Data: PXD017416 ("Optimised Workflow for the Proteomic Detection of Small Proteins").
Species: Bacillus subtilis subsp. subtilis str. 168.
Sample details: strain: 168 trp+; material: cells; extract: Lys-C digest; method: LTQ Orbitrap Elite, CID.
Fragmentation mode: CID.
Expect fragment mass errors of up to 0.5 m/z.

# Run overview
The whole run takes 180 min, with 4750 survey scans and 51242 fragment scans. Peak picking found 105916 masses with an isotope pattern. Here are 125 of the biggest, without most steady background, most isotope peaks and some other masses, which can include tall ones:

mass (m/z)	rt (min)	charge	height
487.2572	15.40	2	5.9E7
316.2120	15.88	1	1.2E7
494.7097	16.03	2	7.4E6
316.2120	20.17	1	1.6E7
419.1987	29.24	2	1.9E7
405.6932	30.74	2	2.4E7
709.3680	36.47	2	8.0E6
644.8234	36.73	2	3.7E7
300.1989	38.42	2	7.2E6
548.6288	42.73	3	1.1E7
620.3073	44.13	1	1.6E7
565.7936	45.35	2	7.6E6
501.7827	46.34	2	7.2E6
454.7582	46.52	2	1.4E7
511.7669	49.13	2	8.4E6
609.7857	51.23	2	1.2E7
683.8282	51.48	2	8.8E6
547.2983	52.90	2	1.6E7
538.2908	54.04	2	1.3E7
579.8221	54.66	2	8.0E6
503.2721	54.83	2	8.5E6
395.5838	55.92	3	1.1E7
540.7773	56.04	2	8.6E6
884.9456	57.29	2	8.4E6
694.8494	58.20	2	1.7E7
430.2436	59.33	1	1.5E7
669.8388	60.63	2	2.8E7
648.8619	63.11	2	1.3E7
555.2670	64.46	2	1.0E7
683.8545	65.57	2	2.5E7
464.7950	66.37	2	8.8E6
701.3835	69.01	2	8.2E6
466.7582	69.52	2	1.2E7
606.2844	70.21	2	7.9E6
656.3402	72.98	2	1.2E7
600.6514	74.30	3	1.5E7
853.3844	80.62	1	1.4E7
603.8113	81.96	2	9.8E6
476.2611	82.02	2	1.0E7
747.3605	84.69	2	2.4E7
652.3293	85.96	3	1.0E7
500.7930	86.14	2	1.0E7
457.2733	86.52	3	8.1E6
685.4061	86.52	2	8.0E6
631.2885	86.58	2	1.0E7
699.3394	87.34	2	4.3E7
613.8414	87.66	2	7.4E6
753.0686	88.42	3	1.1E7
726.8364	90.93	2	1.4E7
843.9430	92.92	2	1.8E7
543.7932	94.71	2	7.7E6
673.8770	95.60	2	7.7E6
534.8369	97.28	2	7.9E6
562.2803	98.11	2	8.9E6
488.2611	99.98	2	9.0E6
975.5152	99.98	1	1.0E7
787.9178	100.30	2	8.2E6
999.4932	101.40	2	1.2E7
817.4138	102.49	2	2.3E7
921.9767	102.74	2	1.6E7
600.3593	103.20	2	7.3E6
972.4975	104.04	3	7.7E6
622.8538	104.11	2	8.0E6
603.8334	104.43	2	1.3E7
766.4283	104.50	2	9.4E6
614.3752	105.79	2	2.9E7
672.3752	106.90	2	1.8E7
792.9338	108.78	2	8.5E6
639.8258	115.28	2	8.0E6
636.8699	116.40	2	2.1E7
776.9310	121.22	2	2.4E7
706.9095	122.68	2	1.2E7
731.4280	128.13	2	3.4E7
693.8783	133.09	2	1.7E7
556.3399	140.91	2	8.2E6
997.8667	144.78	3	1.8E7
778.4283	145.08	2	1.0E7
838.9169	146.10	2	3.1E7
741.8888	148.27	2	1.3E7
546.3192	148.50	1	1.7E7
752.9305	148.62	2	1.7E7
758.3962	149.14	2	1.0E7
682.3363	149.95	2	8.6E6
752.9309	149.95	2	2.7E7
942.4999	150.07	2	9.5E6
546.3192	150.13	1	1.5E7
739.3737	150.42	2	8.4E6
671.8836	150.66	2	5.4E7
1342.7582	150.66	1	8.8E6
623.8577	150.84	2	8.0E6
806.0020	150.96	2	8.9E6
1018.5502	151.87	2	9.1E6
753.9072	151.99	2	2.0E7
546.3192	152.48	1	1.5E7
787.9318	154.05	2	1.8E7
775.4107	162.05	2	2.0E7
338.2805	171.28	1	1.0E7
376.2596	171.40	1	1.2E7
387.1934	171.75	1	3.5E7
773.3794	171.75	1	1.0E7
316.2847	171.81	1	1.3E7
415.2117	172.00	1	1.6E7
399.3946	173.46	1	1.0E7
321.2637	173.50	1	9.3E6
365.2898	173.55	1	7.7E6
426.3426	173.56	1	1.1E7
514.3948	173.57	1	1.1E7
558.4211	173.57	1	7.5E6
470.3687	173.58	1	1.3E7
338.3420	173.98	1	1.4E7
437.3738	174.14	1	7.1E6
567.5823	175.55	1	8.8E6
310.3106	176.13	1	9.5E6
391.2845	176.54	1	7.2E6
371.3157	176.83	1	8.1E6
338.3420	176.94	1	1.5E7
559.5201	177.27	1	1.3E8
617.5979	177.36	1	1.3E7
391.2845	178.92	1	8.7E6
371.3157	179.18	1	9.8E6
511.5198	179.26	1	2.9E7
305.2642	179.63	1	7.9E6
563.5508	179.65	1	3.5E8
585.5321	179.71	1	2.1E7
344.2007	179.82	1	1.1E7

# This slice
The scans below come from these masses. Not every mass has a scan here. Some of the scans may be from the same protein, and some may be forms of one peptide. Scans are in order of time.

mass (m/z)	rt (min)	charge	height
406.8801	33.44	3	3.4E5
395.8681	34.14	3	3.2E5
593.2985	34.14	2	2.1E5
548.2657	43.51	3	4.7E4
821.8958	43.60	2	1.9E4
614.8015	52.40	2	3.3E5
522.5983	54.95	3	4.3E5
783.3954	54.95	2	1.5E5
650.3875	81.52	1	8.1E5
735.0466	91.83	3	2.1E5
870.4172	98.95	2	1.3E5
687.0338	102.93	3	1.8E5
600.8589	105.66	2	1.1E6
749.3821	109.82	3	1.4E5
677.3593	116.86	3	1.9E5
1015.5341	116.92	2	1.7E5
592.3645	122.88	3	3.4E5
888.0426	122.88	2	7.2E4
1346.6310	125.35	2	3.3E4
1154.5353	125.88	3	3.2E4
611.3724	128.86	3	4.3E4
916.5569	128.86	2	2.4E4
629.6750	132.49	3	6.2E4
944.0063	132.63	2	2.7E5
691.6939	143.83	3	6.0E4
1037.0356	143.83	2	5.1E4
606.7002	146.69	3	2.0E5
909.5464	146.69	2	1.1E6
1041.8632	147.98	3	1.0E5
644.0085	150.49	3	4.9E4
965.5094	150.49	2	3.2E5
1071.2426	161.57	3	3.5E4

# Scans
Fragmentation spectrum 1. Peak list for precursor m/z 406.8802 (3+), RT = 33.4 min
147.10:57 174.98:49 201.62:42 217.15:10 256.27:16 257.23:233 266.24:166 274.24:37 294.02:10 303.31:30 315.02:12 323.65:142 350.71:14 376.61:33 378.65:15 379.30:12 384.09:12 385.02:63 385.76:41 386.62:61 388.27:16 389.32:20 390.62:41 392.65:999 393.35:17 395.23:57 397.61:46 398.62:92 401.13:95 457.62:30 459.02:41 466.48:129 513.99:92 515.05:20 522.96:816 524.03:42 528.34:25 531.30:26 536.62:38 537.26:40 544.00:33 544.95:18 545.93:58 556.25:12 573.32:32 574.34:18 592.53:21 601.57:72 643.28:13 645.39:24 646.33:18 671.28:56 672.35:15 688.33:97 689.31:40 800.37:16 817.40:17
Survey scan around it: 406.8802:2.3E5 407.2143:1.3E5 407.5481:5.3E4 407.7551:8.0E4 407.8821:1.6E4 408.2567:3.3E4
Fragment ions:
- 303.31: y2
- 531.30: y4
- 266.24: y4 2+
- 323.65: y5 2+
- 466.48: y7 2+
- 522.96: y8 2+
- 174.98: b1
- 573.32: b4
- 688.33: b5
- 257.23: y4-H2O 2+
- 513.99: y8-H2O 2+
- 401.13: prec-H2O 3+
- 689.31: b5 13C
ID: [+43.0058]-MIREDEVRK, high, 90%

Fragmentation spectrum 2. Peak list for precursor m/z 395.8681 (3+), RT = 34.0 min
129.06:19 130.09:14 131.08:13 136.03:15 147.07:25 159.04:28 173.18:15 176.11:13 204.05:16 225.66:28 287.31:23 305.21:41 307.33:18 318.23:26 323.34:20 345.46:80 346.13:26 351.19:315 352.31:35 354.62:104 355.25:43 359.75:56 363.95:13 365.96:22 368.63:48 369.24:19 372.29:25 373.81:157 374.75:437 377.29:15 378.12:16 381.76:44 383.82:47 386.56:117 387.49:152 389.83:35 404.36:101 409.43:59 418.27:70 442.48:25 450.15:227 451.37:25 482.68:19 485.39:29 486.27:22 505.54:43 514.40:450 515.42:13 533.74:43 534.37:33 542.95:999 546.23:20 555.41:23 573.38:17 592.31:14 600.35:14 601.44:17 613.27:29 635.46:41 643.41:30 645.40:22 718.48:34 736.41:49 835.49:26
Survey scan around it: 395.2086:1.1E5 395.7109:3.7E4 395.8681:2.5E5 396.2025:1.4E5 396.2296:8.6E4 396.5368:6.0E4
Fragment ions:
- 147.07: y1
- 351.19: y3
- 613.27: y5
- 514.40: y8 2+
- 542.95: y9 2+
- 159.04: b2
- 287.31: b5 2+
- 736.41: b6
- 368.63: b6 2+
- 835.49: b7
- 418.27: b7 2+
- 450.15: y4 or y7 2+
- 352.31: y3 13C
ID: TGEREYVFGK, very high, 99%

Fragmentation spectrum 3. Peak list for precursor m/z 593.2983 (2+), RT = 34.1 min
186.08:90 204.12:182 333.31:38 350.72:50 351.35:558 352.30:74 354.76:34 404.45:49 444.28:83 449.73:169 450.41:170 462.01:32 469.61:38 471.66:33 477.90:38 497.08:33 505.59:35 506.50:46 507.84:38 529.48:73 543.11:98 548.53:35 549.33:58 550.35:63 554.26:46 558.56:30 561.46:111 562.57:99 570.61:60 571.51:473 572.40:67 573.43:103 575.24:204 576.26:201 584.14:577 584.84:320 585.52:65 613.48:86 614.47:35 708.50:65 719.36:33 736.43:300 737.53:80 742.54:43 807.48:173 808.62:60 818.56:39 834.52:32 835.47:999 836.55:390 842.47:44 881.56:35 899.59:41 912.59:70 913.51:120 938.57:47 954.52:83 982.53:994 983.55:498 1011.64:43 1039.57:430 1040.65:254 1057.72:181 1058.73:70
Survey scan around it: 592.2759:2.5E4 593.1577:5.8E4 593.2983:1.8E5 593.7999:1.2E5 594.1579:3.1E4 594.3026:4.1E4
Same neutral mass as scan 2, in a different charge state and at about the same time. Shared peaks include that scan's b6, b7, y3, y5 and y9 2+.
Fragment ions:
- 204.12: y2
- 351.35: y3
- 450.41: y4
- 613.48: y5
- 742.54: y6
- 449.73: y7 2+
- 543.11: y9 2+
- 444.28: b4
- 573.43: b5
- 736.43: b6
- 835.47: b7
- 982.53: b8
- 1039.57: b9
- 333.31: y3-H2O
- 881.56: y7-NH3
- 719.36: b6-NH3
- 708.50: a6
- 807.48: a7
- 954.52: a8
- 1011.64: a9
- 584.14: prec-H2O 2+
- 352.30: y3 13C
- 614.47: y5 13C
- 737.53: b6 13C
- 836.55: b7 13C
- 983.55: b8 13C
- 1040.65: b9 13C
ID: TGEREYVFGK, very high, 99%

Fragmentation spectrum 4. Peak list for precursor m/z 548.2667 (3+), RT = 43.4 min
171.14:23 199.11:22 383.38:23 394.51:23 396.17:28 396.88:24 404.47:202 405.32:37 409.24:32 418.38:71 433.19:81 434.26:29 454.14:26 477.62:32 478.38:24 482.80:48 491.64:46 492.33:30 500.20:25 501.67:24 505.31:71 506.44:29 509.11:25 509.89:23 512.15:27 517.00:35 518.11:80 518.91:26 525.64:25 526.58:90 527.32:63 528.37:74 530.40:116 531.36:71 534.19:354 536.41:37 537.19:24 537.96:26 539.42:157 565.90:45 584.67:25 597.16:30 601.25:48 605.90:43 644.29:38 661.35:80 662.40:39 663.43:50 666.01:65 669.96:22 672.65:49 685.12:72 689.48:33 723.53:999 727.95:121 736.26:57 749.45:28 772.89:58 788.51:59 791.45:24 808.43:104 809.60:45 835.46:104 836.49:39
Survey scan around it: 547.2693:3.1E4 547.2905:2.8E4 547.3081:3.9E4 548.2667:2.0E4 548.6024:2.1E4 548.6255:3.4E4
Fragment ions:
- 433.19: y5
- 661.35: y7
- 808.43: y8
- 736.26: b6
- 835.46: b7
- 404.47: b10 3+ or y8 2+
- 434.26: y5 13C
- 662.40: y7 13C
- 809.60: y8 13C
- 836.49: b7 13C
ID: TGEREYVFGK[+43.0058]GGGDK, very low, 35%; or another sequence or form, moderate, 65%

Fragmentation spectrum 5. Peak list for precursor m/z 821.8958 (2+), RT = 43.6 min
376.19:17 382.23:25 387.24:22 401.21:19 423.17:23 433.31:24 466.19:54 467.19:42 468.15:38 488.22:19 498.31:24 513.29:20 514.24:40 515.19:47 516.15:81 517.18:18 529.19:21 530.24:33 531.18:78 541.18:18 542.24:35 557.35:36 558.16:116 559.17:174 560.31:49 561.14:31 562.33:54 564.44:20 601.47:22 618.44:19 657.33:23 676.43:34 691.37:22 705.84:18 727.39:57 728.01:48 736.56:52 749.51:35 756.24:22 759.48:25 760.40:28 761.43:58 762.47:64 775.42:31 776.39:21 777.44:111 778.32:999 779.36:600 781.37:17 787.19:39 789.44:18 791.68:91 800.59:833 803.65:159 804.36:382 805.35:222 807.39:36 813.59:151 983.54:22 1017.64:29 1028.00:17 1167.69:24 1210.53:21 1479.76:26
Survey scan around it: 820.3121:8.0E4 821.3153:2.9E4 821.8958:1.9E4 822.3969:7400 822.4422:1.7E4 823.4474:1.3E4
Fragment ions:
- 376.19: y4
- 433.31: y5
- 514.24: y10 2+
- 1210.53: b10
- 761.43: b6-H2O
- 762.47: b6-NH3
- 1479.76: b14-NH3
ID: [+43.0058]-TGEREYVFGKGGGDK, moderate, 80%; or another sequence or form, very low, 20%

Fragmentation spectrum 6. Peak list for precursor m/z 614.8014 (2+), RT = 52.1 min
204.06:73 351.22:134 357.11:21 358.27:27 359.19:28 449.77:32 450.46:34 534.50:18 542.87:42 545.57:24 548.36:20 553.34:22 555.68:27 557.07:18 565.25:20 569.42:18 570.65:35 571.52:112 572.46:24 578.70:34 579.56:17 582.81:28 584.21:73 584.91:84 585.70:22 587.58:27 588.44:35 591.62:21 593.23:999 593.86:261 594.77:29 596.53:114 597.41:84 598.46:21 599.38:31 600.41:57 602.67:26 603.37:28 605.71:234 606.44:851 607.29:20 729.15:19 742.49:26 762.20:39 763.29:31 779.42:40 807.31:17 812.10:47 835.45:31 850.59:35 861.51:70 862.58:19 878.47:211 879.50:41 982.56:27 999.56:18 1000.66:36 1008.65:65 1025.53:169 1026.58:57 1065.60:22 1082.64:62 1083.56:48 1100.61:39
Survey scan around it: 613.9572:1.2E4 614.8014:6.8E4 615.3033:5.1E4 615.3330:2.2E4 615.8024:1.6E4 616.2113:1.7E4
Compared with scan 2, this peptide measures about 43.01 Da heavier. Recurring here: scan 2's y3 and y9 2+. Moved by the same mass: scan 2's b6 to 779.42, b7 to 878.47.
Fragment ions:
- 204.06: y2
- 351.22: y3
- 450.46: y4
- 742.49: y6
- 449.77: y7 2+
- 542.87: y9 2+
- 779.42: b6
- 878.47: b7
- 1025.53: b8
- 1082.64: b9
- 599.38: b5-NH3
- 861.51: b7-NH3
- 1065.60: b9-NH3
- 605.71: prec-H2O 2+
- 862.58: b7-NH3 13C
- 879.50: b7 13C
- 1026.58: b8 13C
- 1083.56: b9 13C
ID: [+43.0058]-TGEREYVFGK, high, 90%

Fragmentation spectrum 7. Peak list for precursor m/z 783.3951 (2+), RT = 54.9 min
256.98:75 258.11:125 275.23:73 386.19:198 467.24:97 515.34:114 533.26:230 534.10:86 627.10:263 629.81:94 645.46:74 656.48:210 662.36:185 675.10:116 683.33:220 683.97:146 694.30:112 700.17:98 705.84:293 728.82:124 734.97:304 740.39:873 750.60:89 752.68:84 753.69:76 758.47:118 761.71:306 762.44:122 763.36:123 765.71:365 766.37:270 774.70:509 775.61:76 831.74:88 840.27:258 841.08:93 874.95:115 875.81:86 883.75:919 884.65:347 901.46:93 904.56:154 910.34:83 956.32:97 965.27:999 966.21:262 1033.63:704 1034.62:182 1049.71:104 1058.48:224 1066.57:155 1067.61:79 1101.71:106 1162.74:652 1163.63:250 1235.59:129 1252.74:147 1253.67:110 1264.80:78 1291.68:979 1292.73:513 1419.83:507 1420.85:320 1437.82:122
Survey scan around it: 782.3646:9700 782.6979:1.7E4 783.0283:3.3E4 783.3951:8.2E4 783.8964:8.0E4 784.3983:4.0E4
Fragment ions:
- 275.23: y2
- 533.26: y4
- 662.36: y5
- 763.36: y6
- 1066.57: y8
- 1252.74: y10
- 627.10: y10 2+
- 683.33: y11 2+
- 656.48: b6
- 904.56: b8
- 1033.63: b9
- 1162.74: b10
- 1291.68: b11
- 1419.83: b12
- 515.34: y4-H2O
- 645.46: y5-NH3
- 774.70: prec-H2O 2+
- 534.10: y4 13C
- 1034.62: b9 13C
- 1067.61: y8 13C
- 1163.63: b10 13C
- 1253.67: y10 13C
- 1292.73: b11 13C
- 1420.85: b12 13C
ID: SLIGERFTEEEQK, very high, 99%

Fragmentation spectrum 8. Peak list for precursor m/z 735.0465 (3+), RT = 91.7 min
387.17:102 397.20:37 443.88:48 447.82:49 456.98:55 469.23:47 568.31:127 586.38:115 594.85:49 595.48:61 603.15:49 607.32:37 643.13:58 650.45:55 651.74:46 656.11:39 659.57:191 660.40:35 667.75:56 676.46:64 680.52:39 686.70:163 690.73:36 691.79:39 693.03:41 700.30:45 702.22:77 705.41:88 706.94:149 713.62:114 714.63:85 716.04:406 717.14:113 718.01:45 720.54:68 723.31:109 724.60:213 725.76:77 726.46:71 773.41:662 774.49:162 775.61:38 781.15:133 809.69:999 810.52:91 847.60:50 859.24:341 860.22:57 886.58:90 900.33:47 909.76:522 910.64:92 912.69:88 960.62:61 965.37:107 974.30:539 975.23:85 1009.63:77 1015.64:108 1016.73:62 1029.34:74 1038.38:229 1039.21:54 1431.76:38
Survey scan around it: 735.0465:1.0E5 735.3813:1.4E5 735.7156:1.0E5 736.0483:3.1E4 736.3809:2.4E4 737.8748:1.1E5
Fragment ions:
- 676.46: y6
- 773.41: y7
- 387.17: y7 2+
- 886.58: y8
- 443.88: y8 2+
- 1015.64: y9
- 724.60: y12 2+
- 781.15: y13 2+
- 809.69: y14 2+
- 859.24: y15 2+
- 909.76: y16 2+
- 974.30: y17 2+
- 1009.63: y18 2+
- 1038.38: y19 2+
- 586.38: b7
- 912.69: b10
- 456.98: b10 2+
- 594.85: b12 2+
- 659.57: b13 2+
- 716.04: b14 2+
- 965.37: y17-H2O 2+
- 469.23: b6-H2O
- 568.31: b7-H2O
- 706.94: b14-H2O 2+
- 774.49: y7 13C
- 1016.73: y9 13C
ID: GAGAETVGLRFEELPEETVAK, very high, 99%

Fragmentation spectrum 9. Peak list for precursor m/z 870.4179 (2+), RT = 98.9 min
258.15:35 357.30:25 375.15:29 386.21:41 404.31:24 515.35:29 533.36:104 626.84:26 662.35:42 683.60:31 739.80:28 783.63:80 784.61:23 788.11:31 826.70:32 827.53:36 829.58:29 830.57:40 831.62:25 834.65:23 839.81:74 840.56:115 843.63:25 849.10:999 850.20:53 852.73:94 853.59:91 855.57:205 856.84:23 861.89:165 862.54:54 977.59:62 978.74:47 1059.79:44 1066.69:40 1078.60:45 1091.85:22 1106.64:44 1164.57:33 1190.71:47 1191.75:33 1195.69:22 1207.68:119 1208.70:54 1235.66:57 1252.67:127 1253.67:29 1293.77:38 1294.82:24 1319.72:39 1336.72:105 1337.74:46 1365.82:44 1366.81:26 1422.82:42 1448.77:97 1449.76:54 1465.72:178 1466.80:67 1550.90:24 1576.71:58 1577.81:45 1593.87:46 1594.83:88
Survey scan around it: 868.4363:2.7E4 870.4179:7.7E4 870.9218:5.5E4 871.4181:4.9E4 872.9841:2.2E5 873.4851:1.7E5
Compared with scan 7, this peptide measures about 174.05 Da heavier. Shared peaks include that scan's y4, y5, y8, y10, y10 2+ and y11 2+. Moved by the same mass: that scan's b6 to 830.57 (b7 here), b8 to 1078.60 (b9 here), b9 to 1207.68 (b10 here), b10 to 1336.72 (b11 here), b11 to 1465.72 (b12 here).
Fragment ions:
- 404.31: y3
- 533.36: y4
- 662.35: y5
- 1066.69: y8
- 1195.69: y9
- 1252.67: y10
- 626.84: y10 2+
- 1365.82: y11
- 683.60: y11 2+
- 783.63: y13 2+
- 375.15: b3
- 830.57: b7
- 977.59: b8
- 1078.60: b9
- 1207.68: b10
- 1336.72: b11
- 1465.72: b12
- 1593.87: b13
- 258.15: y2-NH3
- 386.21: y3-H2O
- 515.35: y4-H2O
- 1235.66: y10-NH3
- 357.30: b3-H2O
- 1190.71: b10-NH3
- 1319.72: b11-NH3
- 1448.77: b12-NH3
- 1576.71: b13-NH3
- 831.62: b7 13C
- 978.74: b8 13C
- 1191.75: b10-NH3 13C
- 1208.70: b10 13C
- 1253.67: y10 13C
- 1337.74: b11 13C
- 1366.81: y11 13C
- 1449.76: b12-NH3 13C
- 1466.80: b12 13C
- 1577.81: b13-NH3 13C
ID: [+43.0058]-MSLIGERFTEEEQK, high, 90%

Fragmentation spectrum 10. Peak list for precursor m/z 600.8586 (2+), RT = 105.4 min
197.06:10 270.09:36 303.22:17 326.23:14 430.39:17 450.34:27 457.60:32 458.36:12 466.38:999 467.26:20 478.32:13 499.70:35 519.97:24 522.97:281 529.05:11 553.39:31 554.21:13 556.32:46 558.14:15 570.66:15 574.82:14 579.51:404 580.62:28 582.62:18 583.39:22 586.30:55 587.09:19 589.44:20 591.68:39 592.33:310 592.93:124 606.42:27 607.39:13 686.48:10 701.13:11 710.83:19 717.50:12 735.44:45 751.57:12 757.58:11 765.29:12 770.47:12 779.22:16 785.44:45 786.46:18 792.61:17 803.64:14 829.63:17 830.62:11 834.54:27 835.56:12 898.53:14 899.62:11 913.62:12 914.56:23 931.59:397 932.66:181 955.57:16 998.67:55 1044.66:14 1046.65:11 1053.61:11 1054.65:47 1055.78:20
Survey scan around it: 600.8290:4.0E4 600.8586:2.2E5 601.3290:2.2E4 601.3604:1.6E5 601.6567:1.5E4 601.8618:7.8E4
Fragment ions:
- 450.34: y4
- 606.42: y5
- 735.44: y6
- 834.54: y7
- 931.59: y8
- 522.97: y9 2+
- 270.09: b2
- 466.38: b4
- 1054.65: b9
- 589.44: y5-NH3
- 914.56: y8-NH3
- 592.33: prec-H2O 2+
- 467.26: b4 13C
- 607.39: y5 13C
- 835.56: y7 13C
- 932.66: y8 13C
- 1055.78: b9 13C
ID: [+43.0058]-LLPVERFGVK, high, 85%; or another sequence or form, very low, 15%

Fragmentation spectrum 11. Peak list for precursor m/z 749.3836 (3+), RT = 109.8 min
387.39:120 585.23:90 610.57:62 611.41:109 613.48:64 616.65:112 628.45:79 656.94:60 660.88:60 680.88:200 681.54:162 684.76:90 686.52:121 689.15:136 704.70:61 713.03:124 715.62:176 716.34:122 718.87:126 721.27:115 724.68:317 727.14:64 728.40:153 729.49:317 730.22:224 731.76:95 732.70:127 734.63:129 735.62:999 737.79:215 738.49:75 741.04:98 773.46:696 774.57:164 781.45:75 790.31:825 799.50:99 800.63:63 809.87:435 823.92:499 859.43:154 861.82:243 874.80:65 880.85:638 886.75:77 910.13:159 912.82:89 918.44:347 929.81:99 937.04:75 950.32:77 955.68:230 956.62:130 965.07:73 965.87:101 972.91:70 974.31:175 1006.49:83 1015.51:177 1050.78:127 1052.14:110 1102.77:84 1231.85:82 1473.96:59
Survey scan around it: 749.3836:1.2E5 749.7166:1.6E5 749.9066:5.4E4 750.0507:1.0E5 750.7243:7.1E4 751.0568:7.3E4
Compared with scan 8, the neutral mass is about 43.01 Da heavier. Shared peaks include that scan's y7, y7 2+, y8, y9, y12 2+, y14 2+, y15 2+ and y17 2+. Shifted by that mass, divided by the ion's charge: scan 8's b10 to 955.68, b12 2+ to 616.65, b13 2+ to 680.88, b14 2+ to 737.79.
Fragment ions:
- 773.46: y7
- 387.39: y7 2+
- 886.75: y8
- 1015.51: y9
- 724.68: y12 2+
- 809.87: y14 2+
- 859.43: y15 2+
- 974.31: y17 2+
- 799.50: b9
- 955.68: b10
- 1102.77: b11
- 616.65: b12 2+
- 680.88: b13 2+
- 1473.96: b14
- 737.79: b14 2+
- 1050.78: b20 2+
- 715.62: y12-H2O 2+
- 965.07: y17-H2O 2+
- 611.41: b7-H2O
- 728.40: b14-H2O 2+
- 686.52: b8 or y19-H2O 3+
- 965.87: b18 2+ or y17-NH3 2+
- 774.57: y7 13C
- 800.63: b9 13C
- 956.62: b10 13C
ID: [+43.0058]-GAGAETVGLRFEELPEETVAK, moderate, 75%; or another sequence or form, very low, 25%

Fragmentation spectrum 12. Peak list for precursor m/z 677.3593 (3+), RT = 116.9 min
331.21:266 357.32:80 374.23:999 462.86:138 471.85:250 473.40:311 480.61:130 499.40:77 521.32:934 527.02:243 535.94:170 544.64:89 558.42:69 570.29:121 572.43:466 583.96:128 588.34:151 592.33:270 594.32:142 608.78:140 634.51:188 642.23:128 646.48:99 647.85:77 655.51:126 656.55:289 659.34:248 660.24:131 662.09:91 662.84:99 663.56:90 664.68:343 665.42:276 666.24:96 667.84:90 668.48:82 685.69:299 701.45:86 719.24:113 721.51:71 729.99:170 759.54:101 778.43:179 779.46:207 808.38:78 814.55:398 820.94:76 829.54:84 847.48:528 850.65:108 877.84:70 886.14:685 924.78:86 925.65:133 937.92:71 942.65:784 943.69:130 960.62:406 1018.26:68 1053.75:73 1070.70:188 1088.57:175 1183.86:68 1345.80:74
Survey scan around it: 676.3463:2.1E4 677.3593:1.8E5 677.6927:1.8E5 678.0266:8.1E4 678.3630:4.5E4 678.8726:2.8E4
Fragment ions:
- 473.40: y4
- 572.43: y5
- 814.55: y7
- 942.65: y8
- 1070.70: y9
- 1183.86: y10
- 592.33: y10 2+
- 656.55: y11 2+
- 850.65: y14 2+
- 331.21: b4
- 588.34: b6
- 719.24: b7
- 847.48: b8
- 960.62: b9
- 1088.57: b10
- 608.78: b11 2+
- 1345.80: b12
- 729.99: b13 2+
- 779.46: b14 2+
- 668.48: y6-NH3
- 925.65: y8-NH3
- 1053.75: y9-NH3
- 527.02: y9-H2O 2+
- 570.29: b6-H2O
- 701.45: b7-H2O
- 664.68: b12-H2O 2+
- 471.85: y8 2+ or b9-H2O 2+
- 535.94: y9 2+ or b10-H2O 2+
- 886.14: b16 2+ or y15 2+
- 943.69: y8 13C
ID: TGTAEQMQIQQEIVNVLK, very high, 99%

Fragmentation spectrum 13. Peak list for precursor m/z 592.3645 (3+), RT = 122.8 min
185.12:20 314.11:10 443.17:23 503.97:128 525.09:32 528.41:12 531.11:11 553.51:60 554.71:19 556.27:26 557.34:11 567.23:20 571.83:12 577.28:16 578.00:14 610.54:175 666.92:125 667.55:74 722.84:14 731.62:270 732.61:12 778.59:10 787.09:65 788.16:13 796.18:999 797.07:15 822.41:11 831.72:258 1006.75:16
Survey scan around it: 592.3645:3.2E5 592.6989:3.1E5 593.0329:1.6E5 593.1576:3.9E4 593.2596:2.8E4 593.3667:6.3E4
Fragment ions:
- 503.97: y9 2+
- 553.51: y10 2+
- 610.54: y11 2+
- 666.92: y12 2+
- 731.62: y13 2+
- 796.18: y14 2+
- 831.72: y15 2+
- 185.12: b2
- 314.11: b3
- 443.17: b4
- 556.27: b5
- 787.09: y14-H2O 2+
- 525.09: y14-H2O 3+
- 557.34: b5 13C
ID: LAEELNVPLLGRIPLK, very high, 99%

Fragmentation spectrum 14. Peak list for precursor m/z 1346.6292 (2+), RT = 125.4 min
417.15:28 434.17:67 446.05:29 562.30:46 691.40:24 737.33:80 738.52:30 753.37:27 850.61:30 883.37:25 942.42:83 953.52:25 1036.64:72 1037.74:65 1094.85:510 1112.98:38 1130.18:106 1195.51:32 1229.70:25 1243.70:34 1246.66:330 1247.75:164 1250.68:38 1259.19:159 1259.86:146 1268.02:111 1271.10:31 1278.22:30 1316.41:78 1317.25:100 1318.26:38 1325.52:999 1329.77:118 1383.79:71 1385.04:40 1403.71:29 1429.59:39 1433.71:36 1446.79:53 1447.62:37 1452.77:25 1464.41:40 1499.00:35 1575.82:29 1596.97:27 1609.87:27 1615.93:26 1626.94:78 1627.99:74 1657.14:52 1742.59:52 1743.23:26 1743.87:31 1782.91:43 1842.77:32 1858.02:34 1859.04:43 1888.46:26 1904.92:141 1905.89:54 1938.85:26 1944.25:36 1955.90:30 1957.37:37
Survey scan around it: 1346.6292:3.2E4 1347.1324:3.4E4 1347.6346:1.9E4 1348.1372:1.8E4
Fragment ions:
- 737.33: y6
- 850.61: y7
- 1036.64: y9
- 1246.66: y11
- 1383.79: y12
- 1626.94: y14
- 1904.92: y16
- 1094.85: y19 2+
- 1130.18: y20 2+
- 1268.02: y22 2+
- 434.17: b3
- 1195.51: b10
- 1446.79: b12
- 1842.77: b16
- 1955.90: b17
- 1229.70: y11-NH3
- 1609.87: y14-NH3
- 417.15: b3-NH3
- 1429.59: b12-NH3
- 1938.85: b17-NH3
- 738.52: y6 13C
- 1247.75: y11 13C
- 1447.62: b12 13C
- 1627.99: y14 13C
- 1905.89: y16 13C
ID: [+43.0058]-DQFAPSVYDENHPIGEIYQDIAK, moderate, 80%; or another sequence or form, very low, 20%

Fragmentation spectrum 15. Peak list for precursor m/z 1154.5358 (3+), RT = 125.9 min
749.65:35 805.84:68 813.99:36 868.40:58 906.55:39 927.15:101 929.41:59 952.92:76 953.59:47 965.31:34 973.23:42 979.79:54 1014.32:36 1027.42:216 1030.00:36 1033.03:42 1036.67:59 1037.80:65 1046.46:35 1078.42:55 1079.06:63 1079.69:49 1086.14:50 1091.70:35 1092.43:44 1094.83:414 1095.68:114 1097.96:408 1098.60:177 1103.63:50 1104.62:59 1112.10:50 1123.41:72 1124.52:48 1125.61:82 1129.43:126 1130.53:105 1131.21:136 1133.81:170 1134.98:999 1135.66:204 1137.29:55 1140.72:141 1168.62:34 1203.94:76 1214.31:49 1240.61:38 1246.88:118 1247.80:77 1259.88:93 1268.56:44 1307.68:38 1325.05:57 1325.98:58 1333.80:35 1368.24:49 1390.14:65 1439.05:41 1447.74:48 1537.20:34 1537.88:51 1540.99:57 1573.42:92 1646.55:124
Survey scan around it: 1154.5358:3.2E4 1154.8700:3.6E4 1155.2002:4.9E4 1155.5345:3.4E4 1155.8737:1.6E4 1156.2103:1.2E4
Fragment ions:
- 1036.67: y9
- 1246.88: y11
- 813.99: y14 2+
- 952.92: y16 2+
- 1094.83: y19 2+
- 1097.96: y28 3+
- 1247.80: y11 13C
ID: [+43.0058]-QPDWDKDQFAPSVYDENHPIGEIYQDIAK, very low, 35%; or another sequence or form, moderate, 65%

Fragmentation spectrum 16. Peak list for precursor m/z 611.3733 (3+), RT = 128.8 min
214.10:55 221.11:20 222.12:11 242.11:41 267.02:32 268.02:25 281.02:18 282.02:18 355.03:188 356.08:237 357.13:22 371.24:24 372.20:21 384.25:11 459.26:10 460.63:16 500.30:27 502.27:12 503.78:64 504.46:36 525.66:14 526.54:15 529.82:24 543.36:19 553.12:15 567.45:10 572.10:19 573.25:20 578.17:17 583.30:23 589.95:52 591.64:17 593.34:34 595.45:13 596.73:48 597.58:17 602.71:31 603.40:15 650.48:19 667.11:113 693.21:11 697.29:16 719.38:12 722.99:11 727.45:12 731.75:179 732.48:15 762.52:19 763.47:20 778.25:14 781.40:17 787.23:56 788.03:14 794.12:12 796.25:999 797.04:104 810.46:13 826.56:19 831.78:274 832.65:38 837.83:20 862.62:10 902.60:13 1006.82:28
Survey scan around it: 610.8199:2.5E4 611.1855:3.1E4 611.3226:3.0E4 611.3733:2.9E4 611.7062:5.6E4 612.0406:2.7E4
Compared with scan 13, the neutral mass is about 57.03 Da heavier. The peaks in common include that scan's y9 2+, y12 2+, y13 2+, y14 2+ and y15 2+. Shifted by that mass: that scan's b2 to 242.11, b3 to 371.24, b4 to 500.30.
Fragment ions:
- 1006.82: y9
- 503.78: y9 2+
- 667.11: y12 2+
- 731.75: y13 2+
- 796.25: y14 2+
- 831.78: y15 2+
- 242.11: b2
- 371.24: b3
- 500.30: b4
- 214.10: a2
ID: [+57.0215]-LAEELNVPLLGRIPLK, high, 85%; or another sequence or form, very low, 15%

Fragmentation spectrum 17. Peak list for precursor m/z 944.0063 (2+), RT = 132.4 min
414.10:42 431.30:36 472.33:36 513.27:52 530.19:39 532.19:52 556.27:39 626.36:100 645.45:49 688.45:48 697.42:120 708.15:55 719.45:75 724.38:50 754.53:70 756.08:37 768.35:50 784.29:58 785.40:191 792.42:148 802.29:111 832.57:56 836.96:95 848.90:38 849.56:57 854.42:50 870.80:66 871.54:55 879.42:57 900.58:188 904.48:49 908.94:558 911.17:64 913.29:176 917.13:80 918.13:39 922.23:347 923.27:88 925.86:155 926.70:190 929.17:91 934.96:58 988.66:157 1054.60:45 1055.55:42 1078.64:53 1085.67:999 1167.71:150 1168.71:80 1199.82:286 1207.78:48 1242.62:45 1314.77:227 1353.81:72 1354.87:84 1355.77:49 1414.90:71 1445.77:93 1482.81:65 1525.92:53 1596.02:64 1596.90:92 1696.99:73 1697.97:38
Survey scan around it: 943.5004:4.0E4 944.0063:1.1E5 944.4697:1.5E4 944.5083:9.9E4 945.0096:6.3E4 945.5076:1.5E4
Fragment ions:
- 645.45: y7
- 792.42: y8
- 988.66: y10
- 1085.67: y11
- 1199.82: y12
- 1314.77: y13
- 1445.77: y14
- 836.96: y16 2+
- 688.45: b6
- 802.29: b7
- 1242.62: b11
- 1355.77: b12
- 1525.92: b14
- 1596.90: b15
- 556.27: b5-NH3
- 784.29: b7-H2O
- 785.40: b7-NH3
- 1078.64: b10-NH3
- 871.54: a8
ID: TLLNMDNPPVFLAVASGK, very high, 99%

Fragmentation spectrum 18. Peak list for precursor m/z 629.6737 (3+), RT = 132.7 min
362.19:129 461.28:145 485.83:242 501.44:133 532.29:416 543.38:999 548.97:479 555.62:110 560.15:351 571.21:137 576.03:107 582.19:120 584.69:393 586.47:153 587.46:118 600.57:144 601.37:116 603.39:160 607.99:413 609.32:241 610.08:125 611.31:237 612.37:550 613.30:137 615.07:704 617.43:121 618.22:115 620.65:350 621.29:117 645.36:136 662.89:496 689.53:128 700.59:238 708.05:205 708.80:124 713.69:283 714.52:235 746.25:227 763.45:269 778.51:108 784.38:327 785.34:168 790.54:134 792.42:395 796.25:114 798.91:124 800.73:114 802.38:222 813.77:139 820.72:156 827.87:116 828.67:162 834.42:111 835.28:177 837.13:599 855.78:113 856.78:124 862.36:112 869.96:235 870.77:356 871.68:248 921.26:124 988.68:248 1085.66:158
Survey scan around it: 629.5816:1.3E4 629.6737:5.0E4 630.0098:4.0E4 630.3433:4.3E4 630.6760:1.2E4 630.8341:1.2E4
Same neutral mass as scan 17, at another charge and at about the same time. Recurring here: that scan's b7, y7, y8, y10, y11 and y16 2+.
Fragment ions:
- 362.19: y4
- 461.28: y5
- 532.29: y6
- 645.36: y7
- 792.42: y8
- 988.68: y10
- 1085.66: y11
- 543.38: y11 2+
- 600.57: y12 2+
- 837.13: y16 2+
- 802.38: b7
- 763.45: b14 2+
- 798.91: b15 2+
- 870.77: b17 2+
- 784.38: b7-H2O
- 785.34: b7-H2O 13C
ID: TLLNMDNPPVFLAVASGK, very high, 99%

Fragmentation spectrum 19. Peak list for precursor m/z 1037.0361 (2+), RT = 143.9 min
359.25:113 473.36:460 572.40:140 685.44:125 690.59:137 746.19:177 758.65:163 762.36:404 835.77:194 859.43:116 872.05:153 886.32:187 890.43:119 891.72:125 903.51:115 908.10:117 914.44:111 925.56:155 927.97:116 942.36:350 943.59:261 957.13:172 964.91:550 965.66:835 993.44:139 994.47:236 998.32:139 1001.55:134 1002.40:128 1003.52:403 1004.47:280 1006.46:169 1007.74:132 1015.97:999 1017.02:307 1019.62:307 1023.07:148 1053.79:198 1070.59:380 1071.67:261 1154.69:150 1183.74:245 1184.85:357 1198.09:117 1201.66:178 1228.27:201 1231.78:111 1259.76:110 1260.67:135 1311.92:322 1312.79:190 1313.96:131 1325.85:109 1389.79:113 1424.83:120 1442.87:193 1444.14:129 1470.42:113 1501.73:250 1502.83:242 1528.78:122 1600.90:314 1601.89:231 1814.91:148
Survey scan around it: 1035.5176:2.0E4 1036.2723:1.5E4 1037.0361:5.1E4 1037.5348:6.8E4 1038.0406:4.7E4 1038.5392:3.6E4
Relative to scan 12, this peptide measures about 43.00 Da heavier. Recurring here: that scan's y4, y5, y9 and y10. Shifted by that mass: scan 12's b7 to 762.36, b8 to 890.43, b9 to 1003.52.
Fragment ions:
- 359.25: y3
- 473.36: y4
- 572.40: y5
- 685.44: y6
- 1070.59: y9
- 1183.74: y10
- 1311.92: y11
- 1442.87: y12
- 964.91: y17 2+
- 762.36: b7
- 890.43: b8
- 1003.52: b9
- 1259.76: b11
- 1501.73: b13
- 1600.90: b14
- 925.56: y8-NH3
- 1424.83: y12-H2O
- 1004.47: b9 13C
- 1071.67: y9 13C
- 1312.79: y11 13C
- 1502.83: b13 13C
- 1601.89: b14 13C
ID: [+43.0058]-TGTAEQMQIQQEIVNVLK, high, 85%; or another sequence or form, very low, 15%

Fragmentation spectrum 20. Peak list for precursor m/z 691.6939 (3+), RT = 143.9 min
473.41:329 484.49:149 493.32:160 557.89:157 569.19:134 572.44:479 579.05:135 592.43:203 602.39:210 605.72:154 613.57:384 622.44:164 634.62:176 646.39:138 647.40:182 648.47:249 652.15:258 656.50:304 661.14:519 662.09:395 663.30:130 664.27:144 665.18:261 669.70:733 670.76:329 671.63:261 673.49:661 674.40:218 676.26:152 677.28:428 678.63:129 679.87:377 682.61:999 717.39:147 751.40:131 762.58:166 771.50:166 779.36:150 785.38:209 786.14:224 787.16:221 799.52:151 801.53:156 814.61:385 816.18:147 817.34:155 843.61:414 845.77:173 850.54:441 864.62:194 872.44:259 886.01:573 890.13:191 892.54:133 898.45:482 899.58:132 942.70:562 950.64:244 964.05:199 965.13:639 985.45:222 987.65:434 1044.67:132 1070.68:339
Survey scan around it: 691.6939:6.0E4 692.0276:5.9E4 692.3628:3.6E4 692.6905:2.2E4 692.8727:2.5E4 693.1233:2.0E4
The same neutral mass as scan 19, in a different charge state and at about the same time. Recurring here: that scan's y4, y5, y9 and y17 2+.
Fragment ions:
- 473.41: y4
- 572.44: y5
- 814.61: y7
- 942.70: y8
- 1070.68: y9
- 592.43: y10 2+
- 656.50: y11 2+
- 786.14: y13 2+
- 850.54: y14 2+
- 886.01: y15 2+
- 965.13: y17 2+
- 751.40: b13 2+
- 964.05: b17 2+
- 872.44: b8-H2O
ID: [+43.0058]-TGTAEQMQIQQEIVNVLK, moderate, 75%; or another sequence or form, very low, 25%

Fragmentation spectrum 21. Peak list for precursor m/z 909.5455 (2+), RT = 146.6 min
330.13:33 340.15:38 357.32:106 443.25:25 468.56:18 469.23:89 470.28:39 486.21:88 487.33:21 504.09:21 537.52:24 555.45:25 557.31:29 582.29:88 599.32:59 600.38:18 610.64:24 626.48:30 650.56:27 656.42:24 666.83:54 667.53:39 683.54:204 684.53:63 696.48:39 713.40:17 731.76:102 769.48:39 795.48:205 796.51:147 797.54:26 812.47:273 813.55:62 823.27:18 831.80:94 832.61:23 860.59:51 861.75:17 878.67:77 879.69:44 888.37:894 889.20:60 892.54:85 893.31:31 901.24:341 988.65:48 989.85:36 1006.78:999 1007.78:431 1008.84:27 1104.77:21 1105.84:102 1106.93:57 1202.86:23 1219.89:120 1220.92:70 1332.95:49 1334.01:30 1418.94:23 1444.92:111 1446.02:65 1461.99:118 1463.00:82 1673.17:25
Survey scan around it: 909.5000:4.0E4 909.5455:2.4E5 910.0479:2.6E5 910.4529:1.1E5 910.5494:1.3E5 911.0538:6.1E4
Against scan 16, this peptide measures about 14.02 Da lighter. Recurring here: scan 16's y9, y9 2+ and y15 2+. Moved by the same mass: scan 16's b4 to 486.21.
Fragment ions:
- 626.48: y5
- 683.54: y6
- 1006.78: y9
- 504.09: y9 2+
- 1105.84: y10
- 1219.89: y11
- 610.64: y11 2+
- 1332.95: y12
- 1461.99: y13
- 831.80: y15 2+
- 486.21: b4
- 599.32: b5
- 713.40: b6
- 812.47: b7
- 1202.86: y11-NH3
- 469.23: b4-NH3
- 696.48: b6-NH3
- 795.48: b7-NH3
- 892.54: b8-NH3
- 357.32: y3 or b3
- 731.76: y13 2+ or b13 2+
- 1444.92: b13-NH3 or y13-NH3
- 487.33: b4 13C
- 600.38: b5 13C
- 684.53: y6 13C
- 813.55: b7 13C
- 1007.78: y9 13C
- 1106.93: y10 13C
- 1220.92: y11 13C
- 1334.01: y12 13C
- 1463.00: y13 13C
ID: [+43.0058]-LAEELNVPLLGRIPLK, high, 85%; or another sequence or form, very low, 15%

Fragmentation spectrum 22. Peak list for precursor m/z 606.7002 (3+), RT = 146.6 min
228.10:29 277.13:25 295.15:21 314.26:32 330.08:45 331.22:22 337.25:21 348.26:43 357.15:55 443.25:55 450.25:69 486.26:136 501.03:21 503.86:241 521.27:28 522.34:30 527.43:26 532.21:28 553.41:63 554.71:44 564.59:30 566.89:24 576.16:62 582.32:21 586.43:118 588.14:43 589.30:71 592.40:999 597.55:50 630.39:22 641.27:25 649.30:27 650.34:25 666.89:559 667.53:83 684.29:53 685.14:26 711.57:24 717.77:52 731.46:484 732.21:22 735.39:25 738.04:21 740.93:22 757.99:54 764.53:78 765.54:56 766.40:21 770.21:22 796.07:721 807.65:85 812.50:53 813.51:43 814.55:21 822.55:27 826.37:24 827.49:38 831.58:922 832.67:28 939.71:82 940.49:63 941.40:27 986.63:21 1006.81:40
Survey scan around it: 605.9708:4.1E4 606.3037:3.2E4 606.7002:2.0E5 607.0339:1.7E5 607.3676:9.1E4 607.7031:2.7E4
The same neutral mass as scan 21, in a different charge state and at about the same time. Recurring here: scan 21's b4, b7, y9 2+ and y15 2+.
Fragment ions:
- 503.86: y9 2+
- 553.41: y10 2+
- 666.89: y12 2+
- 796.07: y14 2+
- 831.58: y15 2+
- 228.10: b2
- 486.26: b4
- 812.50: b7
- 731.46: y13 2+ or b13 2+
ID: [+43.0058]-LAEELNVPLLGRIPLK, high, 85%; or another sequence or form, very low, 15%

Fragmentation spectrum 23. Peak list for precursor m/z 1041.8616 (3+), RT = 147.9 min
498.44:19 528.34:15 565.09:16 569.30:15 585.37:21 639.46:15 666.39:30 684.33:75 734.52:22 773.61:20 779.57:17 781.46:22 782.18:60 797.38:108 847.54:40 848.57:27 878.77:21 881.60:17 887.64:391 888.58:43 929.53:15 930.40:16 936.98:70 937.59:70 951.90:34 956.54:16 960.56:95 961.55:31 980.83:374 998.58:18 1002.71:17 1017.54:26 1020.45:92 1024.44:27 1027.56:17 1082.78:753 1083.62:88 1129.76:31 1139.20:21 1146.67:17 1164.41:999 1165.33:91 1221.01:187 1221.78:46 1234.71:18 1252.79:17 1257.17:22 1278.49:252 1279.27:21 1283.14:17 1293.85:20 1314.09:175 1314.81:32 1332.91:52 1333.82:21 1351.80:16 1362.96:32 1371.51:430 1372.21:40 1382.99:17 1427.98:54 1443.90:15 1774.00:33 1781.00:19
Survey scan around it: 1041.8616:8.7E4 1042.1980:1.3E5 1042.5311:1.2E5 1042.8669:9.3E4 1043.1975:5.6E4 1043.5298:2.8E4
Fragment ions:
- 1129.76: y10
- 781.46: y14 2+
- 1774.00: y16
- 887.64: y16 2+
- 936.98: y17 2+
- 980.83: y18 2+
- 1082.78: y20 2+
- 1221.01: y22 2+
- 1278.49: y23 2+
- 1314.09: y24 2+
- 1371.51: y25 2+
- 1427.98: y26 2+
- 684.33: b7
- 797.38: b8
- 960.56: b9
- 1017.54: b10
- 847.54: b16 2+
- 666.39: b7-H2O
- 1164.41: y21 2+ or b11
- 961.55: b9 13C
ID: VGLIDADIYGFSVPDMMGITVRPTIEGEK, very high, 99%

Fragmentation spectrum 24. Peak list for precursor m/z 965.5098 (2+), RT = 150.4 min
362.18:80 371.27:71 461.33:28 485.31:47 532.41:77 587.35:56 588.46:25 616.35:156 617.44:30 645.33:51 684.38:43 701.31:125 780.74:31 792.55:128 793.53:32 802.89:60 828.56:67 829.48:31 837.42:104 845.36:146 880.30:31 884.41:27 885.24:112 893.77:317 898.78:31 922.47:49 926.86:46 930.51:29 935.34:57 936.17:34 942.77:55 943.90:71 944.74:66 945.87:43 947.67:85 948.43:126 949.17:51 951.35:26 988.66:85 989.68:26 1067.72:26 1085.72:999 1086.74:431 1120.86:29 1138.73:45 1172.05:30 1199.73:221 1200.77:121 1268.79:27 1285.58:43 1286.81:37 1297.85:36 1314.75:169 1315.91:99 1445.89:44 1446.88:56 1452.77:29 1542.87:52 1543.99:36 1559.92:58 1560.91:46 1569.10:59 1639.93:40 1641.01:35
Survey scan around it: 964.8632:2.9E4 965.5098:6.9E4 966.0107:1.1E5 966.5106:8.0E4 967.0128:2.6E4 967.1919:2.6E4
Relative to scan 18, the neutral mass is about 43.01 Da heavier. The peaks in common include scan 18's y4, y5, y6, y7, y8, y10, y11 and y16 2+. Moved by the same mass: scan 18's b7 to 845.36.
Fragment ions:
- 362.18: y4
- 461.33: y5
- 532.41: y6
- 645.33: y7
- 792.55: y8
- 988.66: y10
- 1085.72: y11
- 1199.73: y12
- 1314.75: y13
- 1445.89: y14
- 1559.92: y15
- 837.42: y16 2+
- 893.77: y17 2+
- 371.27: b3
- 485.31: b4
- 616.35: b5
- 845.36: b7
- 1138.73: b10
- 1285.58: b11
- 1639.93: b15
- 1067.72: y11-H2O
- 1542.87: y15-NH3
- 1268.79: b11-NH3
- 1452.77: b13-NH3
- 617.44: b5 13C
- 793.53: y8 13C
- 989.68: y10 13C
- 1086.74: y11 13C
- 1200.77: y12 13C
- 1315.91: y13 13C
- 1543.99: y15-NH3 13C
- 1560.91: y15 13C
- 1641.01: b15 13C
ID: [+43.0058]-TLLNMDNPPVFLAVASGK, high, 85%; or another sequence or form, very low, 15%

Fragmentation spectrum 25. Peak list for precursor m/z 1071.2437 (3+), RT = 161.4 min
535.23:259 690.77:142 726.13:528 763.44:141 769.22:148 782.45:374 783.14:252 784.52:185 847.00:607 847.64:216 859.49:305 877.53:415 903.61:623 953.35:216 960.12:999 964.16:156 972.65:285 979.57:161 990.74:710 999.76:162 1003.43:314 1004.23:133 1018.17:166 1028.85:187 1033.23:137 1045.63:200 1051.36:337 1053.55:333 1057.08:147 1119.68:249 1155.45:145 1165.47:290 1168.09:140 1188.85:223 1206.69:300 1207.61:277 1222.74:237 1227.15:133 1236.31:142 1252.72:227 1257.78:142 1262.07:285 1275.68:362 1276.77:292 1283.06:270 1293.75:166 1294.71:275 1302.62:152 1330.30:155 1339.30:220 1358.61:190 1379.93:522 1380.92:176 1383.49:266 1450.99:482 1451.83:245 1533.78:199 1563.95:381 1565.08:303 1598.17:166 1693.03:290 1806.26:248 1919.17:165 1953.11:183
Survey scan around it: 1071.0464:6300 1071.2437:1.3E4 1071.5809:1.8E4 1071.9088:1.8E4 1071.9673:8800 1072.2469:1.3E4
Fragment ions: no assignments
ID: not identified

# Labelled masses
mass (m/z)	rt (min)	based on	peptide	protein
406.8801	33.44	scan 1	[+43.0058]-MIREDEVRK	salA
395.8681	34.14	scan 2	TGEREYVFGK	salA
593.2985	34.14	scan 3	TGEREYVFGK	salA
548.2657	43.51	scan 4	TGEREYVFGK[+43.0058]GGGDK (only a guess)	salA, if the peptide is right
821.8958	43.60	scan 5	[+43.0058]-TGEREYVFGKGGGDK (uncertain)	salA, if the peptide is right
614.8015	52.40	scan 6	[+43.0058]-TGEREYVFGK	salA
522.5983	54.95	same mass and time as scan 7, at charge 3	SLIGERFTEEEQK	ykzF
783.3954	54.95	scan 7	SLIGERFTEEEQK	ykzF
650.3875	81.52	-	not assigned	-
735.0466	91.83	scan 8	GAGAETVGLRFEELPEETVAK	salA
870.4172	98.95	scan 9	[+43.0058]-MSLIGERFTEEEQK	ykzF
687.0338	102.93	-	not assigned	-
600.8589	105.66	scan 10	[+43.0058]-LLPVERFGVK	salA
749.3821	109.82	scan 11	[+43.0058]-GAGAETVGLRFEELPEETVAK (uncertain)	salA, if the peptide is right
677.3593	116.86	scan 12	TGTAEQMQIQQEIVNVLK	salA
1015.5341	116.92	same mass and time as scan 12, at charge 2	TGTAEQMQIQQEIVNVLK	salA
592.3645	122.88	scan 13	LAEELNVPLLGRIPLK	salA
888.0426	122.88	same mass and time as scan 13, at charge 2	LAEELNVPLLGRIPLK	salA
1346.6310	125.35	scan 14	[+43.0058]-DQFAPSVYDENHPIGEIYQDIAK (uncertain)	salA, if the peptide is right
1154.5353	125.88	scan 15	[+43.0058]-QPDWDKDQFAPSVYDENHPIGEIYQDIAK (only a guess)	salA, if the peptide is right
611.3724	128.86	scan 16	[+57.0215]-LAEELNVPLLGRIPLK	salA
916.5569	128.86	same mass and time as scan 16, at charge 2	[+57.0215]-LAEELNVPLLGRIPLK	salA
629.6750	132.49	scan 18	TLLNMDNPPVFLAVASGK	salA
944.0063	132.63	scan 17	TLLNMDNPPVFLAVASGK	salA
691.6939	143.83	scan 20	[+43.0058]-TGTAEQMQIQQEIVNVLK (uncertain)	salA, if the peptide is right
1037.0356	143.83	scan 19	[+43.0058]-TGTAEQMQIQQEIVNVLK	salA
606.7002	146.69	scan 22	[+43.0058]-LAEELNVPLLGRIPLK	salA
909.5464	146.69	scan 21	[+43.0058]-LAEELNVPLLGRIPLK	salA
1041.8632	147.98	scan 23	VGLIDADIYGFSVPDMMGITVRPTIEGEK	salA
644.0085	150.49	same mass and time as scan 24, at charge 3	[+43.0058]-TLLNMDNPPVFLAVASGK	salA
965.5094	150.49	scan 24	[+43.0058]-TLLNMDNPPVFLAVASGK	salA
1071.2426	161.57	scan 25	not assigned	-

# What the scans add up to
- Scans 1, 2, 3, 6, 8, 10, 12, 13, 16, 17, 18, 19, 21, 22, 23 and 24: 8 peptides of Iron-sulfur cluster carrier protein (salA, P50863). These scans cover residues 1-9, 50-88, 98-115, 138-176, 283-292 and 298-313 of its 352 residues. Scans 4, 5, 11, 14, 15 and 20 may belong here too.
- Scans 7 and 9: 2 peptides of Uncharacterized protein YkzF (ykzF, O31697). These scans cover residues 3-16 of its 65 residues.